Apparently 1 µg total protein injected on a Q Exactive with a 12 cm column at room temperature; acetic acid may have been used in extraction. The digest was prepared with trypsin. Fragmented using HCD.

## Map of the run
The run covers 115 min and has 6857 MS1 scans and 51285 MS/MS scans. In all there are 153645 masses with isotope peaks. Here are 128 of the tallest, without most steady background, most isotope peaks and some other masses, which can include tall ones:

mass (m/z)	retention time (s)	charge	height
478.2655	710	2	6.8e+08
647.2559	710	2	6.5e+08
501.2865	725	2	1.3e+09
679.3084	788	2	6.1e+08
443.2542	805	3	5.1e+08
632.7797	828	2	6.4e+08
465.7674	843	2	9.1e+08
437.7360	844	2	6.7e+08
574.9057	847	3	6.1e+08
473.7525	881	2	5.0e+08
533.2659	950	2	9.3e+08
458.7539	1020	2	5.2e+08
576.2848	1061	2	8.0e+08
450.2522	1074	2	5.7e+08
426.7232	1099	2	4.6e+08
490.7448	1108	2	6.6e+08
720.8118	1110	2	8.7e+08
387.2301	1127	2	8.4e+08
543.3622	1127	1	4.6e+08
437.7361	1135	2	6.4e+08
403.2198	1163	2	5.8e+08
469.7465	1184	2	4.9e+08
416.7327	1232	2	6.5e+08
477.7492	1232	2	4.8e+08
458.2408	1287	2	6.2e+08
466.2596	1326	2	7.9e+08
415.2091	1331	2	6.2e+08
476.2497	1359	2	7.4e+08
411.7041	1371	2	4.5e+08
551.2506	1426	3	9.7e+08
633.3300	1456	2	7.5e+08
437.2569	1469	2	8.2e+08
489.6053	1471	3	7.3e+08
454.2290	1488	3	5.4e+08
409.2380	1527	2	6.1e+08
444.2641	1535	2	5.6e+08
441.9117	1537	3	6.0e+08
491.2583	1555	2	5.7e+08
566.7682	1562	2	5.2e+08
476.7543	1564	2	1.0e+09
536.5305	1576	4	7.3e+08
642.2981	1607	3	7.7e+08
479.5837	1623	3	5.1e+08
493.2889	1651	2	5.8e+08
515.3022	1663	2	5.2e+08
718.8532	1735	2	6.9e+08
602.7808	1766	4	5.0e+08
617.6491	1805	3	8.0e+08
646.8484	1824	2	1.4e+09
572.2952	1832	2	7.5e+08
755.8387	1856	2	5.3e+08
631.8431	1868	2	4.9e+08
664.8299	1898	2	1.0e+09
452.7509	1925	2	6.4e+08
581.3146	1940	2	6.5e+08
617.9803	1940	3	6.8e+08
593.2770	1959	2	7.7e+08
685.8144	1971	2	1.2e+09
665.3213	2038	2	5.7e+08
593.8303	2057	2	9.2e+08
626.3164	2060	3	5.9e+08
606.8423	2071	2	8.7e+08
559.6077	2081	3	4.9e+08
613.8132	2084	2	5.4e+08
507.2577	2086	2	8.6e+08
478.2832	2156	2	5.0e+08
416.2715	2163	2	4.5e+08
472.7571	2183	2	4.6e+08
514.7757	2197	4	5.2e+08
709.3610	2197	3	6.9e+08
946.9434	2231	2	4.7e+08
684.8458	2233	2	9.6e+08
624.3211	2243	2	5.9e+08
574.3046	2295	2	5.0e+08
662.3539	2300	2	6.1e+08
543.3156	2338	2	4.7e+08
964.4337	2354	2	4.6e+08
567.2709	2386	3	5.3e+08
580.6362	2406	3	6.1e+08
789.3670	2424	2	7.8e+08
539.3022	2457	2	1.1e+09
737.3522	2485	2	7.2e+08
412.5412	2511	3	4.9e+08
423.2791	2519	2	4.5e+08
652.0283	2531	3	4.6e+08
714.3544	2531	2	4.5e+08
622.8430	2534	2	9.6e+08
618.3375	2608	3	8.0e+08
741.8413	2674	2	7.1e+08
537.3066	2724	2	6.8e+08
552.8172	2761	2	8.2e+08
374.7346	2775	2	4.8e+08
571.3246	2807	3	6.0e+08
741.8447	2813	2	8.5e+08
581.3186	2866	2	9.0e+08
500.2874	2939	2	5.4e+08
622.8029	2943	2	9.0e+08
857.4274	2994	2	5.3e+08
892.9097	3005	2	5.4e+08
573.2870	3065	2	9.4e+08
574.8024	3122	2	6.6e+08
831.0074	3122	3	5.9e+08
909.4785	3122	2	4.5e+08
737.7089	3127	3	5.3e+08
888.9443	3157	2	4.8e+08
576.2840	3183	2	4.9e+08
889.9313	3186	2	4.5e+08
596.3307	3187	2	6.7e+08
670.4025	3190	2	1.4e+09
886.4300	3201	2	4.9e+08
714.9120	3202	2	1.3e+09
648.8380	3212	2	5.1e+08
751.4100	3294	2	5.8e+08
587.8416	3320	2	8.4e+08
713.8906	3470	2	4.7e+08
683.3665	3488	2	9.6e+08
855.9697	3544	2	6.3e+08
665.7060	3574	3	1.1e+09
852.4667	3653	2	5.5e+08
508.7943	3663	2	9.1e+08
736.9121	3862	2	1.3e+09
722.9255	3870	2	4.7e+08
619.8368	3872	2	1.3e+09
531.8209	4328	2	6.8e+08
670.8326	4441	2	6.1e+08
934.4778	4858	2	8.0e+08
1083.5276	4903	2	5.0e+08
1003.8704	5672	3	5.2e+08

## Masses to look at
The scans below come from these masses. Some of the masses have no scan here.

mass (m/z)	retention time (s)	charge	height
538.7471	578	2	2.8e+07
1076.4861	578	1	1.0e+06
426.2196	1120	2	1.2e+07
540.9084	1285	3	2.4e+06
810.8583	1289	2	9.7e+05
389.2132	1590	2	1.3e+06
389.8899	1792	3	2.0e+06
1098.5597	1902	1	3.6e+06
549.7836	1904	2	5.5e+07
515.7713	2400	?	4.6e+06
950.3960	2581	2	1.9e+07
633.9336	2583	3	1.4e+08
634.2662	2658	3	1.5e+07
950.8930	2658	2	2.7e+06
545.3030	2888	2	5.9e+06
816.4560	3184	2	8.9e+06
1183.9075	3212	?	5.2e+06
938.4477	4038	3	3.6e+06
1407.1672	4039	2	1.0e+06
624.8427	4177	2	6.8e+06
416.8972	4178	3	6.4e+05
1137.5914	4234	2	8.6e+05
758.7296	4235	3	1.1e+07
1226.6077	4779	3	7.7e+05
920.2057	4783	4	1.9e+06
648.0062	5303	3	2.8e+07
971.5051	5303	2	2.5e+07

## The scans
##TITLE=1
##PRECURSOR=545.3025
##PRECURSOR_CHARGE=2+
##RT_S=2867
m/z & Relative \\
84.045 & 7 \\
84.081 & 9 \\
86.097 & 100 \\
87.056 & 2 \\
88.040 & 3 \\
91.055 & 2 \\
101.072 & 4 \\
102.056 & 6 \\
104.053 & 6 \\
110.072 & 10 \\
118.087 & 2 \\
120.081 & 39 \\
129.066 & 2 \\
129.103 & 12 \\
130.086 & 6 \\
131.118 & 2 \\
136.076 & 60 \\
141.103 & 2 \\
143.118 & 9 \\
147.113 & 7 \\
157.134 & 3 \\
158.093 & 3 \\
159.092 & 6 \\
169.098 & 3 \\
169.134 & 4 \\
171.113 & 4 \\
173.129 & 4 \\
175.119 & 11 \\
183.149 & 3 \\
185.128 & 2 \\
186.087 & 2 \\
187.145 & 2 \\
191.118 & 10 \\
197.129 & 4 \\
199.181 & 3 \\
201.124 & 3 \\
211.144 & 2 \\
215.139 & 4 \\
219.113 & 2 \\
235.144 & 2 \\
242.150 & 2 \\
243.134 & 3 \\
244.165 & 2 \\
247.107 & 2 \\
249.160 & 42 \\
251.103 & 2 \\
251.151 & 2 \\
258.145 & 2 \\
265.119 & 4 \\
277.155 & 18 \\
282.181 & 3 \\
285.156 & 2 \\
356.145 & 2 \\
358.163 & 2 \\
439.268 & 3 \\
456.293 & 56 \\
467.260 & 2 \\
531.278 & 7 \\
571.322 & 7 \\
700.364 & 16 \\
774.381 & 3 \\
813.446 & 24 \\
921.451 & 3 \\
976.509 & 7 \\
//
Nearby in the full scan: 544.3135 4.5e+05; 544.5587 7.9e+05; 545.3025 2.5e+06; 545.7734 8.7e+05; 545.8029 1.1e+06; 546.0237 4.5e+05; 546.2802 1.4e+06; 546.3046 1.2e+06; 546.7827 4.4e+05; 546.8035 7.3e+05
Best hit: IYIEDPLAR
Reliability: 0.99
Peak assignments: 86.10 [imm L/I]; 136.08 [imm Y]; 456.29 [y4]; 249.16 [a2]; 813.45 [y7]; 277.16 [b2]; 700.36 [y6]; 175.12 [y1]; 571.32 [y5]; 84.05 [imm E-H2O]; 976.51 [y8]; 102.06 [imm E]; 215.14 [int IE-CO]; 282.18 [int PLA]; 158.09 [y1-NH3]; 157.13 [int LA-CO]; 88.04 [imm D]; 439.27 [y4-NH3]; 183.15 [int PL-CO]; 243.13 [int IE]; 185.13 [int LA]; 211.14 [int PL]; 358.16 [int IED]

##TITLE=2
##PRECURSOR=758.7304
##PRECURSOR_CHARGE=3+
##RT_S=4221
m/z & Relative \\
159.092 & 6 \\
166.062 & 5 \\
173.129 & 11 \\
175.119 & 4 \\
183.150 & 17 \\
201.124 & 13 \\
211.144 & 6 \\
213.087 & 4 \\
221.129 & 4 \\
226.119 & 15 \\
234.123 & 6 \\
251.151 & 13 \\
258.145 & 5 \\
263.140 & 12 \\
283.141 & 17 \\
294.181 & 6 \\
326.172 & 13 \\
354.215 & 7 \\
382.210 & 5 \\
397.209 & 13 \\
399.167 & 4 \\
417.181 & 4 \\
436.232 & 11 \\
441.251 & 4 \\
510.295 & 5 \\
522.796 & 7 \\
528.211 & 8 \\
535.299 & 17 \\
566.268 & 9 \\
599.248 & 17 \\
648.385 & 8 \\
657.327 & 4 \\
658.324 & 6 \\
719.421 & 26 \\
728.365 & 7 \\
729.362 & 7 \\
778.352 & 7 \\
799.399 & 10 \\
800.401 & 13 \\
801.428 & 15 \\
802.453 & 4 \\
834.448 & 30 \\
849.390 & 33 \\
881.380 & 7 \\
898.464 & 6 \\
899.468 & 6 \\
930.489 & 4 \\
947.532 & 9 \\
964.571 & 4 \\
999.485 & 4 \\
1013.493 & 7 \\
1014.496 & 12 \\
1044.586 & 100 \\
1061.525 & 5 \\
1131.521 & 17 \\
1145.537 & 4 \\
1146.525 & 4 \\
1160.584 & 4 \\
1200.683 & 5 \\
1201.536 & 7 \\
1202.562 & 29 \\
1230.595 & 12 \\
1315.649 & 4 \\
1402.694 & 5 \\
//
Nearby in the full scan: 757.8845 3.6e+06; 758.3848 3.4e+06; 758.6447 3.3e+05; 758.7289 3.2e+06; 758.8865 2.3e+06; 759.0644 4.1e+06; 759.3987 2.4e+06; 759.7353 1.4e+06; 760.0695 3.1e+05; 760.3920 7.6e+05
Best hit: IHPDWEAPQGVPIDAIVFGGR
Reliability: 0.99
Peak assignments: 1044.59 [y10]; 849.39 [b7]; 834.45 [y8]; 719.42 [y7]; 283.14 [int PQG]; 599.25 [int PDWEA]; 1131.52 [b10]; 535.30 [y5]; 183.15 [int PI-CO]; 226.12 [int PQ]; 397.21 [int PIDA]; 326.17 [int PID]; 251.15 [b2]; 1230.60 [b11]; 436.23 [y4]; 947.53 [y9]; 566.27 [b10++]; 648.39 [y6]; 528.21 [int PDWE]; 522.80 [y10++]; 778.35 [b6]; 159.09 [imm W]; 211.14 [int PI]; 510.30 [int PIDAI]; 382.21 [int PQGV]; 1200.68 [y12]; 399.17 [int PDW]; 175.12 [y1]; 213.09 [int PD]

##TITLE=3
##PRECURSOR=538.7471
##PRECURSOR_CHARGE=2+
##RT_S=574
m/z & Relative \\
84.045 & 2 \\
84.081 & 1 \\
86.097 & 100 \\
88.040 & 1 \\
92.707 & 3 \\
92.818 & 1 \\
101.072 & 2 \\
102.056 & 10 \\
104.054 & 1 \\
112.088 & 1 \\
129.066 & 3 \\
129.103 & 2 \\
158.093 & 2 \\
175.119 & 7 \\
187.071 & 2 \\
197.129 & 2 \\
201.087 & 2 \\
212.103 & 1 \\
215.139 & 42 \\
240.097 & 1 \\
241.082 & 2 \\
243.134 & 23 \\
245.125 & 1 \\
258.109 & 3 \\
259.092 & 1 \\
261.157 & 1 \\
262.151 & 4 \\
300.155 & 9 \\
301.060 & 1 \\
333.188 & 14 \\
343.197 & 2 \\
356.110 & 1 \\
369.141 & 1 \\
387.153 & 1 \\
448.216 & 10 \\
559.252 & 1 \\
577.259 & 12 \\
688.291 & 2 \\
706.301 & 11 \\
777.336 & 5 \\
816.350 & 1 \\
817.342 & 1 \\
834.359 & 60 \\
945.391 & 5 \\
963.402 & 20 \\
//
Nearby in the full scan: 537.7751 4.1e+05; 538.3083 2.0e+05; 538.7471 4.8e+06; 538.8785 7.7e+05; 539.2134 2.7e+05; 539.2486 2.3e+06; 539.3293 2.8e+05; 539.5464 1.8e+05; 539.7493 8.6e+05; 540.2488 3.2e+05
Best hit: IEGAEEDASR
Reliability: 0.99
Peak assignments: 86.10 [imm L/I]; 834.36 [y8]; 215.14 [a2]; 243.13 [b2]; 963.40 [y9]; 333.19 [y3]; 577.26 [y5]; 706.30 [y6]; 102.06 [imm E]; 448.22 [y4]; 300.16 [b3]; 175.12 [y1]; 777.34 [y7]; 945.39 [y9-H2O]; 262.15 [y2]; 129.07 [int GA]; 258.11 [int EGA]; 101.07 [int GA-CO]; 84.05 [imm E-H2O]; 187.07 [int EG]; 688.29 [y6-H2O]; 201.09 [int AE]; 241.08 [int EE-H2O]; 158.09 [y1-NH3]; 88.04 [imm D]; 240.10 [int EGA-H2O]; 245.13 [y2-NH3]; 112.09 [imm R-NH3]; 559.25 [y5-H2O]; 259.09 [int EE]; 387.15 [int EGAE]; 816.35 [y8-H2O]

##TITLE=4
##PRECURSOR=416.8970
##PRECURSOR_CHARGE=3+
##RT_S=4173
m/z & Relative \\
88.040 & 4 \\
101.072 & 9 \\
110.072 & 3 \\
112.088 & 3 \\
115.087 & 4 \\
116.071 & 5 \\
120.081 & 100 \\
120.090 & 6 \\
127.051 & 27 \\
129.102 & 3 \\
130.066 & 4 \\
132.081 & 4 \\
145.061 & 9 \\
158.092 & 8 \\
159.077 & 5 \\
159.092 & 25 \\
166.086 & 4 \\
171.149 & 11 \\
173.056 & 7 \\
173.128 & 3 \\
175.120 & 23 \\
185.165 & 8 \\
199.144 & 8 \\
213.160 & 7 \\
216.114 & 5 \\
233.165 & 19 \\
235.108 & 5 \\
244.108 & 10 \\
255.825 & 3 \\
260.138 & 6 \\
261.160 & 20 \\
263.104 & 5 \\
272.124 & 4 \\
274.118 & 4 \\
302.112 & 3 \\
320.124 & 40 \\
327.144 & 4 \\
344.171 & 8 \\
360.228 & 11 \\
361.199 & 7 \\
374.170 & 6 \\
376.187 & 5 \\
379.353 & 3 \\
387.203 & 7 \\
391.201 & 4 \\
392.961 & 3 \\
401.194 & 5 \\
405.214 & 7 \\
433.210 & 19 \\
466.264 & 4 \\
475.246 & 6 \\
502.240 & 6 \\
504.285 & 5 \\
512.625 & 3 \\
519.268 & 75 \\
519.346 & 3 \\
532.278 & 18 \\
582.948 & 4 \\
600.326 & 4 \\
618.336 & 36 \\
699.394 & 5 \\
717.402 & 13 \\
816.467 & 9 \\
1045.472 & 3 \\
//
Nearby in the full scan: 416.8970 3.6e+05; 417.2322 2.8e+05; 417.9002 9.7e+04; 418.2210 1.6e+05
Best hit: GDFLVVVTGWR
Reliability: 0.99
Peak assignments: 120.08 [imm F]; 519.27 [y4]; 320.12 [b3]; 618.34 [y5]; 159.09 [imm W]; 175.12 [y1]; 261.16 [int FL]; 233.17 [int FL-CO]; 433.21 [b4]; 532.28 [b5]; 717.40 [y6]; 171.15 [int VV-CO]; 360.23 [int FLV]; 244.11 [int GW]; 145.06 [a2]; 816.47 [y7]; 185.17 [int LV-CO]; 199.14 [int VV]; 158.09 [y1-NH3]; 344.17 [y2-NH3]; 361.20 [y2]; 405.21 [a4]; 213.16 [int LV]; 173.06 [b2]; 502.24 [y4-NH3]; 260.14 [y4++]; 263.10 [int DF]; 235.11 [int DF-CO]; 216.11 [int GW-CO]; 699.39 [y6-H2O]; 159.08 [int TG]; 401.19 [y3-NH3]; 504.29 [a5]; 376.19 [int DFL]; 600.33 [y5-H2O]; 88.04 [imm D]; 302.11 [b3-H2O]; 112.09 [imm R-NH3]

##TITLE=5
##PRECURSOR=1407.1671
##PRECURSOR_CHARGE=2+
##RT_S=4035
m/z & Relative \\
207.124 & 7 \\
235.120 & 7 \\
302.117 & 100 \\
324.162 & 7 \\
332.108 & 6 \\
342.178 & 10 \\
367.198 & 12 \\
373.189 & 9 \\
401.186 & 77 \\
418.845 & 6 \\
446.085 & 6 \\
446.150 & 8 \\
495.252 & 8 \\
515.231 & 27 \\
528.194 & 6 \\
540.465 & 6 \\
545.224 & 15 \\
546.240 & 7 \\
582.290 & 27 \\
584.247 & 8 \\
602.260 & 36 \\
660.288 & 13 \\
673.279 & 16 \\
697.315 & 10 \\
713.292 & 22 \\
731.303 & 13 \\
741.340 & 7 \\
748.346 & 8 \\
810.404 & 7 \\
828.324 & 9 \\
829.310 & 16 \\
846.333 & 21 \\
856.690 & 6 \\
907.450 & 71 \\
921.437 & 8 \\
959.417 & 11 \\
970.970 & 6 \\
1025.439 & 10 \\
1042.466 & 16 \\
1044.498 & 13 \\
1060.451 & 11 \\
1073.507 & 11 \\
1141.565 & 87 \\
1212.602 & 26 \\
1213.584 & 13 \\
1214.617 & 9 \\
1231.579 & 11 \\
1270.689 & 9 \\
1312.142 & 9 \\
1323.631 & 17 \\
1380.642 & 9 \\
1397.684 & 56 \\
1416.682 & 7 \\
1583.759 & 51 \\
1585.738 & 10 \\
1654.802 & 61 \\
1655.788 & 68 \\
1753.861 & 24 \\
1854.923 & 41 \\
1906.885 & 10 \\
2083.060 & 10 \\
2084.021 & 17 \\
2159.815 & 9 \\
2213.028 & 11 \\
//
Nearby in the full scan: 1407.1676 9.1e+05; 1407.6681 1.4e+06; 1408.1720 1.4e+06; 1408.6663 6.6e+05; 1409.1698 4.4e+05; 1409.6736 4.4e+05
Best hit: [Acetyl]-MQVNSEDITVAWGQAPHPLDSQYGK
Reliability: 0.99
Peak assignments: 302.12 [b2]; 1141.57 [y10]; 401.19 [b3]; 907.45 [y8]; 1654.80 [y15]; 1397.68 [y13]; 1583.76 [y14]; 1854.92 [y17]; 602.26 [b5]; 515.23 [b4]; 582.29 [y5]; 1212.60 [y11]; 1753.86 [y16]; 713.29 [b6-H2O]; 846.33 [b7]; 1323.63 [y12-NH3]; 829.31 [b7-NH3]; 1042.47 [b9-H2O]; 731.30 [b6]; 367.20 [y3]; 959.42 [b8]; 1060.45 [b9]; 697.32 [y6]; 1906.89 [b17]; 342.18 [int QVN]; 1380.64 [y13-NH3]; 828.32 [b7-H2O]; 1312.14 [y24-NH3++]; 373.19 [a3]; 584.25 [b5-H2O]; 446.15 [int NSED]; 495.25 [y4]; 207.12 [int PH-CO]; 810.40 [y7]; 235.12 [int PH]; 332.11 [int SED]

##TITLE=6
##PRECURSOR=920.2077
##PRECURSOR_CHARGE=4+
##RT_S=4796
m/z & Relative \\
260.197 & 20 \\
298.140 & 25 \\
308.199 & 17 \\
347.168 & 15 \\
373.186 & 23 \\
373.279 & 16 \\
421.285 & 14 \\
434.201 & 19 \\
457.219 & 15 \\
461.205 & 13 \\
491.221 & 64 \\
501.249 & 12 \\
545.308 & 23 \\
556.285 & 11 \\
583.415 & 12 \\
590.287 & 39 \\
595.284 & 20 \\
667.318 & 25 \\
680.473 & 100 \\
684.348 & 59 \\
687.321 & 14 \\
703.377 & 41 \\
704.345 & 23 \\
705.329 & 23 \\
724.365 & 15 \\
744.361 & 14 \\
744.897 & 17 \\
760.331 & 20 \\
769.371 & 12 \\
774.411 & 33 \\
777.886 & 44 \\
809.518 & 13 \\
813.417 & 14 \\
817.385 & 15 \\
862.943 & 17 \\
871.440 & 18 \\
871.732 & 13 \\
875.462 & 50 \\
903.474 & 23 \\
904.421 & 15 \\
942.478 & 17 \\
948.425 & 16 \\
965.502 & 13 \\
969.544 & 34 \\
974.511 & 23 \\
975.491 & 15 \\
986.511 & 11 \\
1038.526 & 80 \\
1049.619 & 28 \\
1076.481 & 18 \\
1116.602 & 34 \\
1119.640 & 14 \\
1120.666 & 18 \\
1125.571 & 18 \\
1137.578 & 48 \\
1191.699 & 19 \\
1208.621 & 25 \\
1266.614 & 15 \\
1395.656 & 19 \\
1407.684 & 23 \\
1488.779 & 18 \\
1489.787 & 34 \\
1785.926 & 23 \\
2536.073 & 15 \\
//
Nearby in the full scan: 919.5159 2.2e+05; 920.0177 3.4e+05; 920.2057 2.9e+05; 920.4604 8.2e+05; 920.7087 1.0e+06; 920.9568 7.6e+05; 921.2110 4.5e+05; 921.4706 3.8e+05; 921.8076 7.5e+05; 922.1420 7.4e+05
Best hit: GLQQNYQDEIAAVGNQYPAEPFQFC[Carbamidomethyl]EPPLILK
Reliability: 0.90
Peak assignments: 680.47 [y6]; 969.54 [y8]; 1116.60 [y9]; 298.14 [int PAE]; 373.19 [int PFQ]; 704.35 [b6]; 1785.93 [y15]; 260.20 [y2]; 1488.78 [y12]; 1076.48 [b9]; 744.90 [y12++]; 308.20 [int PPL]; 373.28 [y3]; 421.29 [int PPLI]; 687.32 [b6-NH3]; 809.52 [y7]; 461.21 [int YPAE]; 583.42 [y5]

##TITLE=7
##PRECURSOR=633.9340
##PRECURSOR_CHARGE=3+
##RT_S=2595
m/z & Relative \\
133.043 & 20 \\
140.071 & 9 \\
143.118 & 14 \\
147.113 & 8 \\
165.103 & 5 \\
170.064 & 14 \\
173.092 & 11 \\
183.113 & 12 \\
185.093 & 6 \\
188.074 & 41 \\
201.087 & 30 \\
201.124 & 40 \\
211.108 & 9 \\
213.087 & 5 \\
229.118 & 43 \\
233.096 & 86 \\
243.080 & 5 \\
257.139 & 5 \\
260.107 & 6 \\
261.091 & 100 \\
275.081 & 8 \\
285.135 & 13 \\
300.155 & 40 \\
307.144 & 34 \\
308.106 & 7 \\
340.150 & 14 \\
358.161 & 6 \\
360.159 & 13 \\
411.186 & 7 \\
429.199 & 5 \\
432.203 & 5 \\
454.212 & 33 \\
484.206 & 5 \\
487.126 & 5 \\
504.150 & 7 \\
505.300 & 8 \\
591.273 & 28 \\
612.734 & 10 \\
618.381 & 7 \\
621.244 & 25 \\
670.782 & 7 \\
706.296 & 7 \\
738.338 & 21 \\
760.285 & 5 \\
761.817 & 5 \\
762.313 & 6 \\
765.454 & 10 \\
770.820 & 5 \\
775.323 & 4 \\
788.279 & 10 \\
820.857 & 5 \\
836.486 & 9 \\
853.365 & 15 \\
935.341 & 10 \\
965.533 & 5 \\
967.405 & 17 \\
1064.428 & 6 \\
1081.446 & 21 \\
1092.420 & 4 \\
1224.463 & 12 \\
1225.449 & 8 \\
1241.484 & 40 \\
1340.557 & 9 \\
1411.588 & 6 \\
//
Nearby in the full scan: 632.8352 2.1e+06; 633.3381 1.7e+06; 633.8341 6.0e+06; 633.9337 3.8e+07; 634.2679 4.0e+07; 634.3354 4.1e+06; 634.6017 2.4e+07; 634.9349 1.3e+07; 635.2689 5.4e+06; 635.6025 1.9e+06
Best hit: MEVEAVC[Carbamidomethyl]NNDFHFC[Carbamidomethyl]K
Reliability: 0.99
Peak assignments: 261.09 [b2]; 233.10 [a2]; 229.12 [int EV]; 300.16 [int VEA]; 1241.48 [y9]; 201.12 [int EV-CO]; 307.14 [y2]; 454.21 [y3]; 201.09 [int EA]; 591.27 [y4]; 621.24 [y9++]; 1081.45 [y8]; 738.34 [y5]; 133.04 [imm C(cam)]; 967.41 [y7]; 853.37 [y6]; 340.15 [int EVE-H2O]; 285.14 [int FH]; 360.16 [b3]; 1224.46 [y9-NH3]; 173.09 [int EA-CO]; 612.73 [y9-NH3++]; 1340.56 [y10]; 211.11 [int EV-H2O]; 147.11 [y1]; 275.08 [int C[Carbamidomethyl]N]; 670.78 [y10++]; 504.15 [int C[Carbamidomethyl]NND]; 706.30 [y11++]; 308.11 [int FC[Carbamidomethyl]]; 260.11 [int VC[Carbamidomethyl]]; 1064.43 [y8-NH3]; 358.16 [int EVE]; 1411.59 [y11]; 762.31 [y12-NH3++]; 432.20 [int FHF]; 429.20 [int EVEA]; 761.82 [y12-H2O++]; 257.14 [int FH-CO]; 484.21 [y7++]; 243.08 [b2-H2O]; 770.82 [y12++]
Looks chimeric with: ETAEAFLGTTVK/2 at m/z 633.83, with 505.30 [y5]; 618.38 [y6]; 765.45 [y7]; 836.49 [y8]; 965.53 [y9]

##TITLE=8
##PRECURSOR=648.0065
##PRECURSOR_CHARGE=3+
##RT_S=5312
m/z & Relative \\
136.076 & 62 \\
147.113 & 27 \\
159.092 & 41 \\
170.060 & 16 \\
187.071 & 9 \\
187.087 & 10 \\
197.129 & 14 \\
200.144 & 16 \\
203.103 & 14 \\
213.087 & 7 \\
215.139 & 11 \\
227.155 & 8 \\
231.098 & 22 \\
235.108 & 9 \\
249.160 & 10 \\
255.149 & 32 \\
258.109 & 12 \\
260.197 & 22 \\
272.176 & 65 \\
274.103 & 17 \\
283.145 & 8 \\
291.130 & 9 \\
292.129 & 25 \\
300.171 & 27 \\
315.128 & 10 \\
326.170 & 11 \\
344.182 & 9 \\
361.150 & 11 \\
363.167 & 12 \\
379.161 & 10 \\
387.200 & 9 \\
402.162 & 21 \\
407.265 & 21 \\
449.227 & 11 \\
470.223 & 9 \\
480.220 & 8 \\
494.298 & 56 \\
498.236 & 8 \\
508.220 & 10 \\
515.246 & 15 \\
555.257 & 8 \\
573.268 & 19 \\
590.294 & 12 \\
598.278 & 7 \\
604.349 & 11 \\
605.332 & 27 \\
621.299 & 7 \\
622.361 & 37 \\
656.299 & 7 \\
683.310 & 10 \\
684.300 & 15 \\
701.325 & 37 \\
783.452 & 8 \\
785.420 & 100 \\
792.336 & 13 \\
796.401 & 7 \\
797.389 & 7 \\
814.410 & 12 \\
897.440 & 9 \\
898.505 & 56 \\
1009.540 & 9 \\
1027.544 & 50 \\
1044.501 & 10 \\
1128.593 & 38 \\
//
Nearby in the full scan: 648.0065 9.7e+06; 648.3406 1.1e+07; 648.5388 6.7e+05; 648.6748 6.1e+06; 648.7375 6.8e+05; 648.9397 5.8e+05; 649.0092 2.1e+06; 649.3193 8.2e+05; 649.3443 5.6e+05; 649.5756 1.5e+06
Best hit: WLSGEQLTELYQSFIK
Reliability: 0.99
Peak assignments: 785.42 [y6]; 272.18 [a2]; 136.08 [imm Y]; 898.51 [y7]; 494.30 [y4]; 1027.54 [y8]; 159.09 [imm W]; 1128.59 [y9]; 622.36 [y5]; 701.33 [b6]; 605.33 [y5-NH3]; 300.17 [b2]; 147.11 [y1]; 292.13 [int YQ]; 231.10 [int TE]; 260.20 [y2]; 407.27 [y3]; 402.16 [int SGEQ]; 573.27 [b5]; 274.10 [int SGE]; 684.30 [b6-NH3]; 197.13 [int LT-H2O]; 203.10 [int TE-CO]; 814.41 [b7]; 363.17 [int QSF]; 258.11 [int EQ]; 215.14 [int LT]; 604.35 [y5-H2O]; 326.17 [int LTE-H2O]; 361.15 [int YQS-H2O]; 379.16 [int YQS]; 315.13 [int GEQ]; 1044.50 [b9]; 683.31 [b6-H2O]; 235.11 [int SF]; 897.44 [b8-H2O]; 344.18 [int LTE]; 1009.54 [y8-H2O]; 387.20 [b3]; 187.07 [int GE]; 555.26 [b5-H2O]; 797.39 [b7-NH3]; 796.40 [b7-H2O]; 213.09 [int TE-H2O]

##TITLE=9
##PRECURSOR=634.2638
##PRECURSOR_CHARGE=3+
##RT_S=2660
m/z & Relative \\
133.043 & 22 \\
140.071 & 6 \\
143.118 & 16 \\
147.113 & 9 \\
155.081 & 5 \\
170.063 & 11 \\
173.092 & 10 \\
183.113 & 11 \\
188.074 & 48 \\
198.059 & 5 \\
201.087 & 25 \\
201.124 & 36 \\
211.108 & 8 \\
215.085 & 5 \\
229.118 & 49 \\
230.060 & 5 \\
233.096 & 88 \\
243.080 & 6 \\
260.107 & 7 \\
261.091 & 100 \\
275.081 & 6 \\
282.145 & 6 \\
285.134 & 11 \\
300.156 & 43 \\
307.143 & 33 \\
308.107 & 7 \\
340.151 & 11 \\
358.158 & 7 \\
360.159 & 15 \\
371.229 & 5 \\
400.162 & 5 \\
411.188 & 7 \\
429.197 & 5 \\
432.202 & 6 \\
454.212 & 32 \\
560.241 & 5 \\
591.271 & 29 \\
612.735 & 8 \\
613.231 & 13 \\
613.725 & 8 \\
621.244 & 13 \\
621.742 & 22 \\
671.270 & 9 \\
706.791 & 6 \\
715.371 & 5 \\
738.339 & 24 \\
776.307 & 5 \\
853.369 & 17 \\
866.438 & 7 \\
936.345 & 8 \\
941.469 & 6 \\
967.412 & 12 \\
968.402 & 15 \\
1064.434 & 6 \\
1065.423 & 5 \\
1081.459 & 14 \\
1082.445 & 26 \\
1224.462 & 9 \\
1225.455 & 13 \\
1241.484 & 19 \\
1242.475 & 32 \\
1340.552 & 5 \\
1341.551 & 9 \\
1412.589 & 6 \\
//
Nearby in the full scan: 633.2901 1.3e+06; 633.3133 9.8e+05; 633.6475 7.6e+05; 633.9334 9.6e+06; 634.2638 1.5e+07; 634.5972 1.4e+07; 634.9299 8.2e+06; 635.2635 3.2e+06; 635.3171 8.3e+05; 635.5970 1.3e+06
Relative to scan 7, the neutral mass is about 0.99 Da heavier. Shared peaks include that scan's b2, b3, y1, y2, y3, y4, y5 and y6. Shifted by that mass, divided by the ion's charge: scan 7's y7 to 968.40, y8 to 1082.45, y9 to 1242.48, y9++ to 621.74, y10 to 1341.55.
Best hit: MEVEAVC[Carbamidomethyl]NN[Deamidated]DFHFC[Carbamidomethyl]K
Reliability: 0.55
Other candidates: MEVEAVC[Carbamidomethyl]N[Deamidated]NDFHFC[Carbamidomethyl]K - 0.35
Same sequence; the site is what is uncertain.
Peak assignments (top candidate): 261.09 [b2]; 233.10 [a2]; 229.12 [int EV]; 300.16 [int VEA]; 201.12 [int EV-CO]; 307.14 [y2]; 1242.48 [y9]; 454.21 [y3]; 591.27 [y4]; 1082.45 [y8]; 201.09 [int EA]; 738.34 [y5]; 133.04 [imm C(cam)]; 621.74 [y9++]; 853.37 [y6]; 968.40 [y7]; 360.16 [b3]; 613.23 [y9-NH3++]; 1225.46 [y9-NH3]; 285.13 [int FH]; 173.09 [int EA-CO]; 147.11 [y1]; 1224.46 [y9-H2O]; 1341.55 [y10]; 671.27 [y10++]; 211.11 [int EV-H2O]; 612.74 [y9-H2O++]; 308.11 [int FC[Carbamidomethyl]]; 260.11 [int VC[Carbamidomethyl]]; 432.20 [int FHF]; 275.08 [int C[Carbamidomethyl]N]; 706.79 [y11++]; 1412.59 [y11]; 243.08 [b2-H2O]; 282.15 [int VEA-H2O]; 1064.43 [y8-H2O]; 429.20 [int EVEA]; 400.16 [int DFH]; 560.24 [b5]; 1065.42 [y8-NH3]

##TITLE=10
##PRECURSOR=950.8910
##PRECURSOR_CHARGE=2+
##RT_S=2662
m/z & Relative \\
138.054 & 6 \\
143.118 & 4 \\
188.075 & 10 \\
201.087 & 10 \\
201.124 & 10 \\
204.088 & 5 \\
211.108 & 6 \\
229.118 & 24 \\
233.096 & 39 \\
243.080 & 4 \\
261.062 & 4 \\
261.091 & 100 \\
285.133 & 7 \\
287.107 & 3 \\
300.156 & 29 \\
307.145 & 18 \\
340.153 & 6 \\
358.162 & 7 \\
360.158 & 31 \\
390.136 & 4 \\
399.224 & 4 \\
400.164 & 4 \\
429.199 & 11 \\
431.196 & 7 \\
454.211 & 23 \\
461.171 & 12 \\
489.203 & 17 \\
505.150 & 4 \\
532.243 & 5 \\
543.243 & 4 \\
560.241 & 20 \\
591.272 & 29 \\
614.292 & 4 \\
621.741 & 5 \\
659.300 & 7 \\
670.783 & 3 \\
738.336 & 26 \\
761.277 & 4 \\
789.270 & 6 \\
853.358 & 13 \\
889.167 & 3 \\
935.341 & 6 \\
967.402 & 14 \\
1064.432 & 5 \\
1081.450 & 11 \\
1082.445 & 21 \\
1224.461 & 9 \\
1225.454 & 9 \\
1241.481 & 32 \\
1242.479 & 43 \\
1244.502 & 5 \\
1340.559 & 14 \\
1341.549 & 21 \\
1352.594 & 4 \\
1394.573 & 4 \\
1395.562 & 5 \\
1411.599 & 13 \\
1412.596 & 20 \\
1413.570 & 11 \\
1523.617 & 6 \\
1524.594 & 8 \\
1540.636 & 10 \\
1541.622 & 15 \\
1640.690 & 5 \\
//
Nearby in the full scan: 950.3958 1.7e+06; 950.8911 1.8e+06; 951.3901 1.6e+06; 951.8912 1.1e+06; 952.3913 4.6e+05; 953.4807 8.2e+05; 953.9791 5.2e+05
Against scan 7, the neutral mass is about 0.99 Da heavier. Recurring here: that scan's b2, b3, y2, y3, y4, y5, y6 and y7. Moved by the same mass, divided by the ion's charge: scan 7's y8 to 1082.45, y9 to 1242.48, y9++ to 621.74, y10 to 1341.55, y11 to 1412.60.
Best hit: MEVEAVC[Carbamidomethyl]N[Deamidated]NDFHFC[Carbamidomethyl]K
Reliability: 0.75
Other candidates: MEVEAVC[Carbamidomethyl]NN[Deamidated]DFHFC[Carbamidomethyl]K - 0.25
Same sequence; the site is what is uncertain.
Peak assignments (top candidate): 261.09 [b2]; 1242.48 [y9]; 233.10 [a2]; 360.16 [b3]; 300.16 [int VEA]; 591.27 [y4]; 738.34 [y5]; 229.12 [int EV]; 454.21 [y3]; 1341.55 [y10]; 1082.45 [y8]; 1412.60 [y11]; 560.24 [b5]; 307.15 [y2]; 489.20 [b4]; 1541.62 [y12]; 967.40 [y7]; 853.36 [y6]; 429.20 [int EVEA]; 201.09 [int EA]; 201.12 [int EV-CO]; 1225.45 [y9-NH3]; 1224.46 [y9-H2O]; 1524.59 [y12-NH3]; 285.13 [int FH]; 358.16 [int EVE]; 659.30 [b6]; 211.11 [int EV-H2O]; 340.15 [int EVE-H2O]; 1523.62 [y12-H2O]; 621.74 [y9++]; 1395.56 [y11-NH3]; 1640.69 [y13]; 532.24 [a5]; 1064.43 [y8-H2O]; 399.22 [int VEAV]; 1394.57 [y11-H2O]; 243.08 [b2-H2O]; 400.16 [int DFH]

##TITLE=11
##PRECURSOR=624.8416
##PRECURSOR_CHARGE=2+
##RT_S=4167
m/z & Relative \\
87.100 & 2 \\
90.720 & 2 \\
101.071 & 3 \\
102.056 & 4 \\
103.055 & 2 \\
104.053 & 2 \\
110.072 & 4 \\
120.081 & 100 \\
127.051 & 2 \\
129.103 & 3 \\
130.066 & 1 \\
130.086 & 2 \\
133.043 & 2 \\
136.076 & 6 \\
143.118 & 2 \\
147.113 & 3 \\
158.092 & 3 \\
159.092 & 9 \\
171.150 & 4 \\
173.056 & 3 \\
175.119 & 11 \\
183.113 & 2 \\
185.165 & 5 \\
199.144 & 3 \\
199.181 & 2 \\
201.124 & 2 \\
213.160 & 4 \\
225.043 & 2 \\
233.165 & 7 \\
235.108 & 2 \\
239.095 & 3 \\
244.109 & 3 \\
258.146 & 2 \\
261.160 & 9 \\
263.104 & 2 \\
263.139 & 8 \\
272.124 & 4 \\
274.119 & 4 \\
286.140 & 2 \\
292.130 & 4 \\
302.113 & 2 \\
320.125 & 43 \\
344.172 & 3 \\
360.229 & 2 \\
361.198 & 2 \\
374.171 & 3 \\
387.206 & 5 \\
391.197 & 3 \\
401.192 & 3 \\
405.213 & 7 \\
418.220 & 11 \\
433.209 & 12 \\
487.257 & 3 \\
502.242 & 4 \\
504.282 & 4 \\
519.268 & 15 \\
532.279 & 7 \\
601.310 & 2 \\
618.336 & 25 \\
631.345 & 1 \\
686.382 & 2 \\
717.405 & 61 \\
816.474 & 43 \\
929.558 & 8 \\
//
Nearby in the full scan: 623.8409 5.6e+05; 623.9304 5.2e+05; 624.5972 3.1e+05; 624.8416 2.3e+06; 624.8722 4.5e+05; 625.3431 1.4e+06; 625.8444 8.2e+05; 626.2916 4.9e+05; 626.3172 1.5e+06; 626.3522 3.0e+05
Same neutral mass as scan 4, in a different charge state and at about the same time. Recurring here: scan 4's b4, b5, y1, y2, y4, y5, y6 and y7.
Best hit: GDFLVVVTGWR
Reliability: 0.99
Peak assignments: 120.08 [imm F]; 717.41 [y6]; 320.13 [b3]; 816.47 [y7]; 618.34 [y5]; 519.27 [y4]; 433.21 [b4]; 175.12 [y1]; 418.22 [y3]; 159.09 [imm W]; 261.16 [int FL]; 929.56 [y8]; 405.21 [a4]; 233.17 [int FL-CO]; 532.28 [b5]; 185.17 [int LV-CO]; 502.24 [y4-NH3]; 213.16 [int LV]; 171.15 [int VV-CO]; 504.28 [a5]; 292.13 [a3]; 244.11 [int GW]; 158.09 [y1-NH3]; 199.14 [int VV]; 401.19 [y3-NH3]; 173.06 [b2]; 344.17 [y2-NH3]; 235.11 [int DF-CO]; 201.12 [int VT]; 361.20 [y2]; 183.11 [int VT-H2O]; 360.23 [int FLV]; 258.15 [int VTG]; 302.11 [b3-H2O]; 263.10 [int DF]; 601.31 [y5-NH3]; 631.35 [b6]

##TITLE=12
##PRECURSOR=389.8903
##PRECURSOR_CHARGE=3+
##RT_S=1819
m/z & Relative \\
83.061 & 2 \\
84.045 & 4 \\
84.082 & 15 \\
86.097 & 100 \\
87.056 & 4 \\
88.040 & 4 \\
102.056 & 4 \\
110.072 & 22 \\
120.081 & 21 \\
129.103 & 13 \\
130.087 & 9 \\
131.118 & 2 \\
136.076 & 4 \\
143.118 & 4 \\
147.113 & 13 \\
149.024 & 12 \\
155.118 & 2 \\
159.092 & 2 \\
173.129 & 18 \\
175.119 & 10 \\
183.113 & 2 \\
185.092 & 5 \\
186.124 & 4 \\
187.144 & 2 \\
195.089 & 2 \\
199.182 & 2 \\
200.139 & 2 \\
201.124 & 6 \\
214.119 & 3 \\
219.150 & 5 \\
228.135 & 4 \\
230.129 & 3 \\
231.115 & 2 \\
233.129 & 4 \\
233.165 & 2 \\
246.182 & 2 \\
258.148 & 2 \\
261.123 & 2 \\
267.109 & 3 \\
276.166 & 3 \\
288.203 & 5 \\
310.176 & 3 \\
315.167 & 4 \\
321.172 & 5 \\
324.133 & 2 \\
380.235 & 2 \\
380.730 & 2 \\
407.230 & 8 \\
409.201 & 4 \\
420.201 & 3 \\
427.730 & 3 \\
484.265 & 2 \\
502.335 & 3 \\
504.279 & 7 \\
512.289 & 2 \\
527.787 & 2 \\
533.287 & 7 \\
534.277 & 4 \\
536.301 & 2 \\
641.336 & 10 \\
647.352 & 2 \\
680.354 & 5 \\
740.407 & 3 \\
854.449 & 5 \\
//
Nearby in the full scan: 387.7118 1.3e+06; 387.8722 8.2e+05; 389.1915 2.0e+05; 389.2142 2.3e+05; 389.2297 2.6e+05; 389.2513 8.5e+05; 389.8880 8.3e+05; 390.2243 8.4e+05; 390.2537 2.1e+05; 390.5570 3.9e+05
Best hit: LSINVHSELR
Reliability: 0.99
Peak assignments: 86.10 [imm L/I]; 110.07 [imm H]; 173.13 [a2]; 175.12 [y1]; 641.34 [y5]; 504.28 [y4]; 201.12 [b2]; 854.45 [y7]; 288.20 [y2]; 321.17 [y5++]; 84.05 [imm E-H2O]; 87.06 [imm N]; 102.06 [imm E]; 186.12 [int NV-CO]; 315.17 [int SIN]; 228.14 [int IN]; 214.12 [int NV]; 740.41 [y6]; 427.73 [y7++]; 200.14 [int IN-CO]; 183.11 [b2-H2O]; 647.35 [b6-NH3]; 527.79 [y9++]

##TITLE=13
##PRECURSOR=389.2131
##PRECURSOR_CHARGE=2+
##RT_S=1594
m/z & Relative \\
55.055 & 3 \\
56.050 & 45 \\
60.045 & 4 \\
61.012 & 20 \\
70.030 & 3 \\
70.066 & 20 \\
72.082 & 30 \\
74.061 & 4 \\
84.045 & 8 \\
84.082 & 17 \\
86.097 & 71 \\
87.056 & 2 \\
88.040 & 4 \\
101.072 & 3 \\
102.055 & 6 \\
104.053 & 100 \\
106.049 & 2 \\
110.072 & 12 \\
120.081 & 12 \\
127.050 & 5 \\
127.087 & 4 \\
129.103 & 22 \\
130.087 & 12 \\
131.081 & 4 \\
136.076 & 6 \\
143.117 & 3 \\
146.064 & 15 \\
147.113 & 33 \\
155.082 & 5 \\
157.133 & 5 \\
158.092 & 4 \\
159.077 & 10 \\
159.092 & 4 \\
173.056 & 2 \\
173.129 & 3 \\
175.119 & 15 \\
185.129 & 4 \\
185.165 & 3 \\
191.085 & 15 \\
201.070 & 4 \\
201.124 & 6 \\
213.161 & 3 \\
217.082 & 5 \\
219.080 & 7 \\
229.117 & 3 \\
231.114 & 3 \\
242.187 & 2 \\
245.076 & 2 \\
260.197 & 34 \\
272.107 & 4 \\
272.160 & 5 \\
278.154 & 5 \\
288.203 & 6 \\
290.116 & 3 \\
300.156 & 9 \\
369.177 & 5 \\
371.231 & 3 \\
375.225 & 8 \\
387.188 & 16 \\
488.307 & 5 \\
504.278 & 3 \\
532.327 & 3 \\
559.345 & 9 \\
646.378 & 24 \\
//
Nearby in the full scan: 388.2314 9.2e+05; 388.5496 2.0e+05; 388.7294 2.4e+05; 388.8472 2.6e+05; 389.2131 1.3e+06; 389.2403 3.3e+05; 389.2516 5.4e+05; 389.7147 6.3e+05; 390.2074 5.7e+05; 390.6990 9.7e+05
Best hit: MSALDIK
Reliability: 0.99
Peak assignments: 104.05 [imm M]; 86.10 [imm L/I]; 260.20 [y2]; 147.11 [y1]; 646.38 [y6]; 129.10 [y1-H2O]; 84.08 [imm K-NH3]; 387.19 [int SALD]; 191.09 [a2]; 130.09 [y1-NH3]; 159.08 [int SA]; 559.35 [y5]; 300.16 [int ALD]; 375.23 [y3]; 219.08 [b2]; 201.12 [int LD-CO]; 157.13 [int AL-CO]; 488.31 [y4]; 272.16 [int SAL]; 131.08 [int SA-CO]; 272.11 [b3-H2O]; 88.04 [imm D]; 185.13 [int AL]; 201.07 [b2-H2O]; 60.05 [imm S]; 229.12 [int LD]; 290.12 [b3]; 242.19 [y2-H2O]

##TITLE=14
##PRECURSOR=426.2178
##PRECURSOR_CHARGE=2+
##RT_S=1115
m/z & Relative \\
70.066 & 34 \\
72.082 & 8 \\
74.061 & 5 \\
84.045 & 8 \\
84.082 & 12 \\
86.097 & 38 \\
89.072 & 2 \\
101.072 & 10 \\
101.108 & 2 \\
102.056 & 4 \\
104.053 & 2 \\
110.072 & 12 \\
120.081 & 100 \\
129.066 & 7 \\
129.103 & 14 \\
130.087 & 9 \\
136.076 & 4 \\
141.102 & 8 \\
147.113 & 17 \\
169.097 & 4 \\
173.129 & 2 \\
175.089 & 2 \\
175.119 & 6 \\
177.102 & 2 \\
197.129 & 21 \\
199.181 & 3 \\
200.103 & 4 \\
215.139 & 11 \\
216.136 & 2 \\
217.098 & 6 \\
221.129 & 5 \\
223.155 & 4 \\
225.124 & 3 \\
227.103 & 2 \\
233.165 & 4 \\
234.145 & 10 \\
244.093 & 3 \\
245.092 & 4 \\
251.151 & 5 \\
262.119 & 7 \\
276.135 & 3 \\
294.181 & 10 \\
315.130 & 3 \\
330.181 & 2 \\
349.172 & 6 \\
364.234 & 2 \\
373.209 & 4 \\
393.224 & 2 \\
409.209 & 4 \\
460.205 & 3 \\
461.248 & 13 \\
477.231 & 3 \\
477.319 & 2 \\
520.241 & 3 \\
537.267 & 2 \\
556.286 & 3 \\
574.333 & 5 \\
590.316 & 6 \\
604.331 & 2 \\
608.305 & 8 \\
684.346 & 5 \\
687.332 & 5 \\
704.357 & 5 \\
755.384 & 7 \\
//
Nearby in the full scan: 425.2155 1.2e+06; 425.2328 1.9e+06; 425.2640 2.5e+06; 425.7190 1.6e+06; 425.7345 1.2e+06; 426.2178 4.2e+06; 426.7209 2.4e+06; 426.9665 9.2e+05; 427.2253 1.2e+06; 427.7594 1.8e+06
Best hit: FNLQDSK
Reliability: 0.99
Peak assignments: 120.08 [imm F]; 86.10 [imm L/I]; 147.11 [y1]; 129.10 [y1-H2O]; 84.08 [imm K-NH3]; 234.15 [y2]; 101.07 [imm Q]; 130.09 [y1-NH3]; 84.05 [imm Q-NH3]; 262.12 [b2]; 590.32 [y5]; 349.17 [y3]; 704.36 [y6]; 687.33 [y6-NH3]; 245.09 [b2-NH3]; 460.21 [y4-NH3]; 477.23 [y4]; 244.09 [int QD]; 216.14 [y2-H2O]; 101.11 [imm K]

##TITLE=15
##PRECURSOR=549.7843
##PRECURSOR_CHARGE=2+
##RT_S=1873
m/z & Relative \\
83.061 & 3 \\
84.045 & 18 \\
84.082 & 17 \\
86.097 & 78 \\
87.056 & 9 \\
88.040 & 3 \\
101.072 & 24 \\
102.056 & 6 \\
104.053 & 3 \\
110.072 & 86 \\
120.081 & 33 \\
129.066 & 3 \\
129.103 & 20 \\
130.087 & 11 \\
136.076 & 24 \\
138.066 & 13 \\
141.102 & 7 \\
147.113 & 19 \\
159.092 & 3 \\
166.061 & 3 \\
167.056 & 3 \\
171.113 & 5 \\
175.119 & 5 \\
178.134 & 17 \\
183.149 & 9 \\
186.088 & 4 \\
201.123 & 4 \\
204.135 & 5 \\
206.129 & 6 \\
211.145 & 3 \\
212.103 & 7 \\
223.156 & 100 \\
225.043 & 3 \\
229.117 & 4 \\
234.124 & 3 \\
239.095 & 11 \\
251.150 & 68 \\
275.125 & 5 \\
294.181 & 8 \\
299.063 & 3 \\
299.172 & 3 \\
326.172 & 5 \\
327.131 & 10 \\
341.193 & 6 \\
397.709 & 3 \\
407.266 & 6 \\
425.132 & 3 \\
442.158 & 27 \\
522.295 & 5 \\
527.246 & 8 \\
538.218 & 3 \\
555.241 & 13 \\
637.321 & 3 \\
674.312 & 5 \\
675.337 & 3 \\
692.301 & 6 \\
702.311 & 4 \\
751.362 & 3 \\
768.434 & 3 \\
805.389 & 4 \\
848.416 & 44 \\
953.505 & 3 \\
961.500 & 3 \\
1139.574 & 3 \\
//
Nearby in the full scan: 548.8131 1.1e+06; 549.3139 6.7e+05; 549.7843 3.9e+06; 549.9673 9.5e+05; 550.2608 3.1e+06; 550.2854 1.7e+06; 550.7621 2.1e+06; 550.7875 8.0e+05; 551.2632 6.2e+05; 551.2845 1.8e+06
Best hit: HLPNDDLFK
Reliability: 0.99
Peak assignments: 223.16 [a2]; 110.07 [imm H]; 86.10 [imm L/I]; 251.15 [b2]; 848.42 [y7]; 120.08 [imm F]; 442.16 [int PNDD]; 129.10 [y1-H2O]; 147.11 [y1]; 84.08 [imm K-NH3]; 555.24 [int PNDDL]; 130.09 [y1-NH3]; 327.13 [int PND]; 183.15 [int LP-CO]; 87.06 [imm N]; 294.18 [y2]; 212.10 [int PN]; 407.27 [y3]; 692.30 [b6]; 522.30 [y4]; 805.39 [b7]; 702.31 [int PNDDLF]; 201.12 [int DL-CO]; 229.12 [int DL]; 88.04 [imm D]; 211.15 [int LP]; 961.50 [y8]; 751.36 [y6]; 637.32 [y5]

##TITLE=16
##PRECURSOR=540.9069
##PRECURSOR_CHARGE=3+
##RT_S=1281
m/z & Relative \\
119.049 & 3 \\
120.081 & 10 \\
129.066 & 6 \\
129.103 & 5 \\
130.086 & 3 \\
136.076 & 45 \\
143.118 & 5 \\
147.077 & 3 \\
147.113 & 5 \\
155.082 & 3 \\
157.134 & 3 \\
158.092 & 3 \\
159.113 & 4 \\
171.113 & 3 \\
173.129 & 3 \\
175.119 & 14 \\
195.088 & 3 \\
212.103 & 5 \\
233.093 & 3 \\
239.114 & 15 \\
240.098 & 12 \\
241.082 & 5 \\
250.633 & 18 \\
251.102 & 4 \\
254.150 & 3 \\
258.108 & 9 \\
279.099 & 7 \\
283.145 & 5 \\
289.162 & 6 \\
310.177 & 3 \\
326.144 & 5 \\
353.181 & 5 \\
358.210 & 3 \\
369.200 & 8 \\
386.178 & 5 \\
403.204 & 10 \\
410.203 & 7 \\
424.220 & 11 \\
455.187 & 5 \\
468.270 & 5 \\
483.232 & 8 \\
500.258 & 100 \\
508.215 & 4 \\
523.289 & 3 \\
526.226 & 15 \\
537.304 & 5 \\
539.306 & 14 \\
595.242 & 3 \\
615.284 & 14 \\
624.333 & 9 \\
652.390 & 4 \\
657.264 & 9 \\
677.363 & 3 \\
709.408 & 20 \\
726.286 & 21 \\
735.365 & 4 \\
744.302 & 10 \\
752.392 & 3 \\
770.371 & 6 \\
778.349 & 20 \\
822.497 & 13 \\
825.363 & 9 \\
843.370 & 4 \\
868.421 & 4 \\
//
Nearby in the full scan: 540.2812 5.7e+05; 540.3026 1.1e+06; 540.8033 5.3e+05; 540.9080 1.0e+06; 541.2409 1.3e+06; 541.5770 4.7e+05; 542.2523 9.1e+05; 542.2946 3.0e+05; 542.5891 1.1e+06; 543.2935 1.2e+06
Best hit: THSEAMSVYDPNGGR
Reliability: 0.99
Peak assignments: 500.26 [y5]; 136.08 [imm Y]; 726.29 [b7-H2O]; 778.35 [y7]; 250.63 [y5++]; 526.23 [b5]; 239.11 [b2]; 615.28 [y6]; 175.12 [y1]; 403.20 [y4]; 744.30 [b7]; 825.36 [b8-H2O]; 657.26 [b6]; 483.23 [y5-NH3]; 279.10 [int YD]; 289.16 [y3]; 212.10 [int PN]; 326.14 [b3]; 455.19 [b4]; 386.18 [y4-NH3]; 843.37 [b8]; 508.22 [b5-H2O]; 251.10 [int YD-CO]; 158.09 [y1-NH3]
Looks chimeric with: EQLGLAVGHR/2 at m/z 540.30, with 258.11 [b2]; 369.20 [y3]; 468.27 [y4]; 539.31 [y5]; 652.39 [y6]; 709.41 [y7]; 822.50 [y8]

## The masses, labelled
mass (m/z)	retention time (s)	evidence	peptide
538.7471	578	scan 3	IEGAEEDASR
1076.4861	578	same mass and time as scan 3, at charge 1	IEGAEEDASR
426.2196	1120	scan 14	FNLQDSK
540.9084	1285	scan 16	THSEAMSVYDPNGGR
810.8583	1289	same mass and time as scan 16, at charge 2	THSEAMSVYDPNGGR
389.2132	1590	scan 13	MSALDIK
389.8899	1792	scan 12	LSINVHSELR
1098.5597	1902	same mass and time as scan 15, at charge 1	HLPNDDLFK
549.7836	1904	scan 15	HLPNDDLFK
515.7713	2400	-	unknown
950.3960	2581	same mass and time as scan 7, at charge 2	MEVEAVC[Carbamidomethyl]NNDFHFC[Carbamidomethyl]K
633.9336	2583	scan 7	MEVEAVC[Carbamidomethyl]NNDFHFC[Carbamidomethyl]K
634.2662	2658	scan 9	MEVEAVC[Carbamidomethyl]NN[Deamidated]DFHFC[Carbamidomethyl]K (site uncertain)
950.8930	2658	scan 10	MEVEAVC[Carbamidomethyl]N[Deamidated]NDFHFC[Carbamidomethyl]K (site uncertain)
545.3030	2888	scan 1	IYIEDPLAR
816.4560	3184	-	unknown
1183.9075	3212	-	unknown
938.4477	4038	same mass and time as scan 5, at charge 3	[Acetyl]-MQVNSEDITVAWGQAPHPLDSQYGK
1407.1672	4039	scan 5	[Acetyl]-MQVNSEDITVAWGQAPHPLDSQYGK
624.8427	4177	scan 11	GDFLVVVTGWR
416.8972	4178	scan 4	GDFLVVVTGWR
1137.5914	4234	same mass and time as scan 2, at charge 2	IHPDWEAPQGVPIDAIVFGGR
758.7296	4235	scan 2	IHPDWEAPQGVPIDAIVFGGR
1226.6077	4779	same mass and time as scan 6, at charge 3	GLQQNYQDEIAAVGNQYPAEPFQFC[Carbamidomethyl]EPPLILK
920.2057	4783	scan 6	GLQQNYQDEIAAVGNQYPAEPFQFC[Carbamidomethyl]EPPLILK
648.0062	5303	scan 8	WLSGEQLTELYQSFIK
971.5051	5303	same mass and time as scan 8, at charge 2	WLSGEQLTELYQSFIK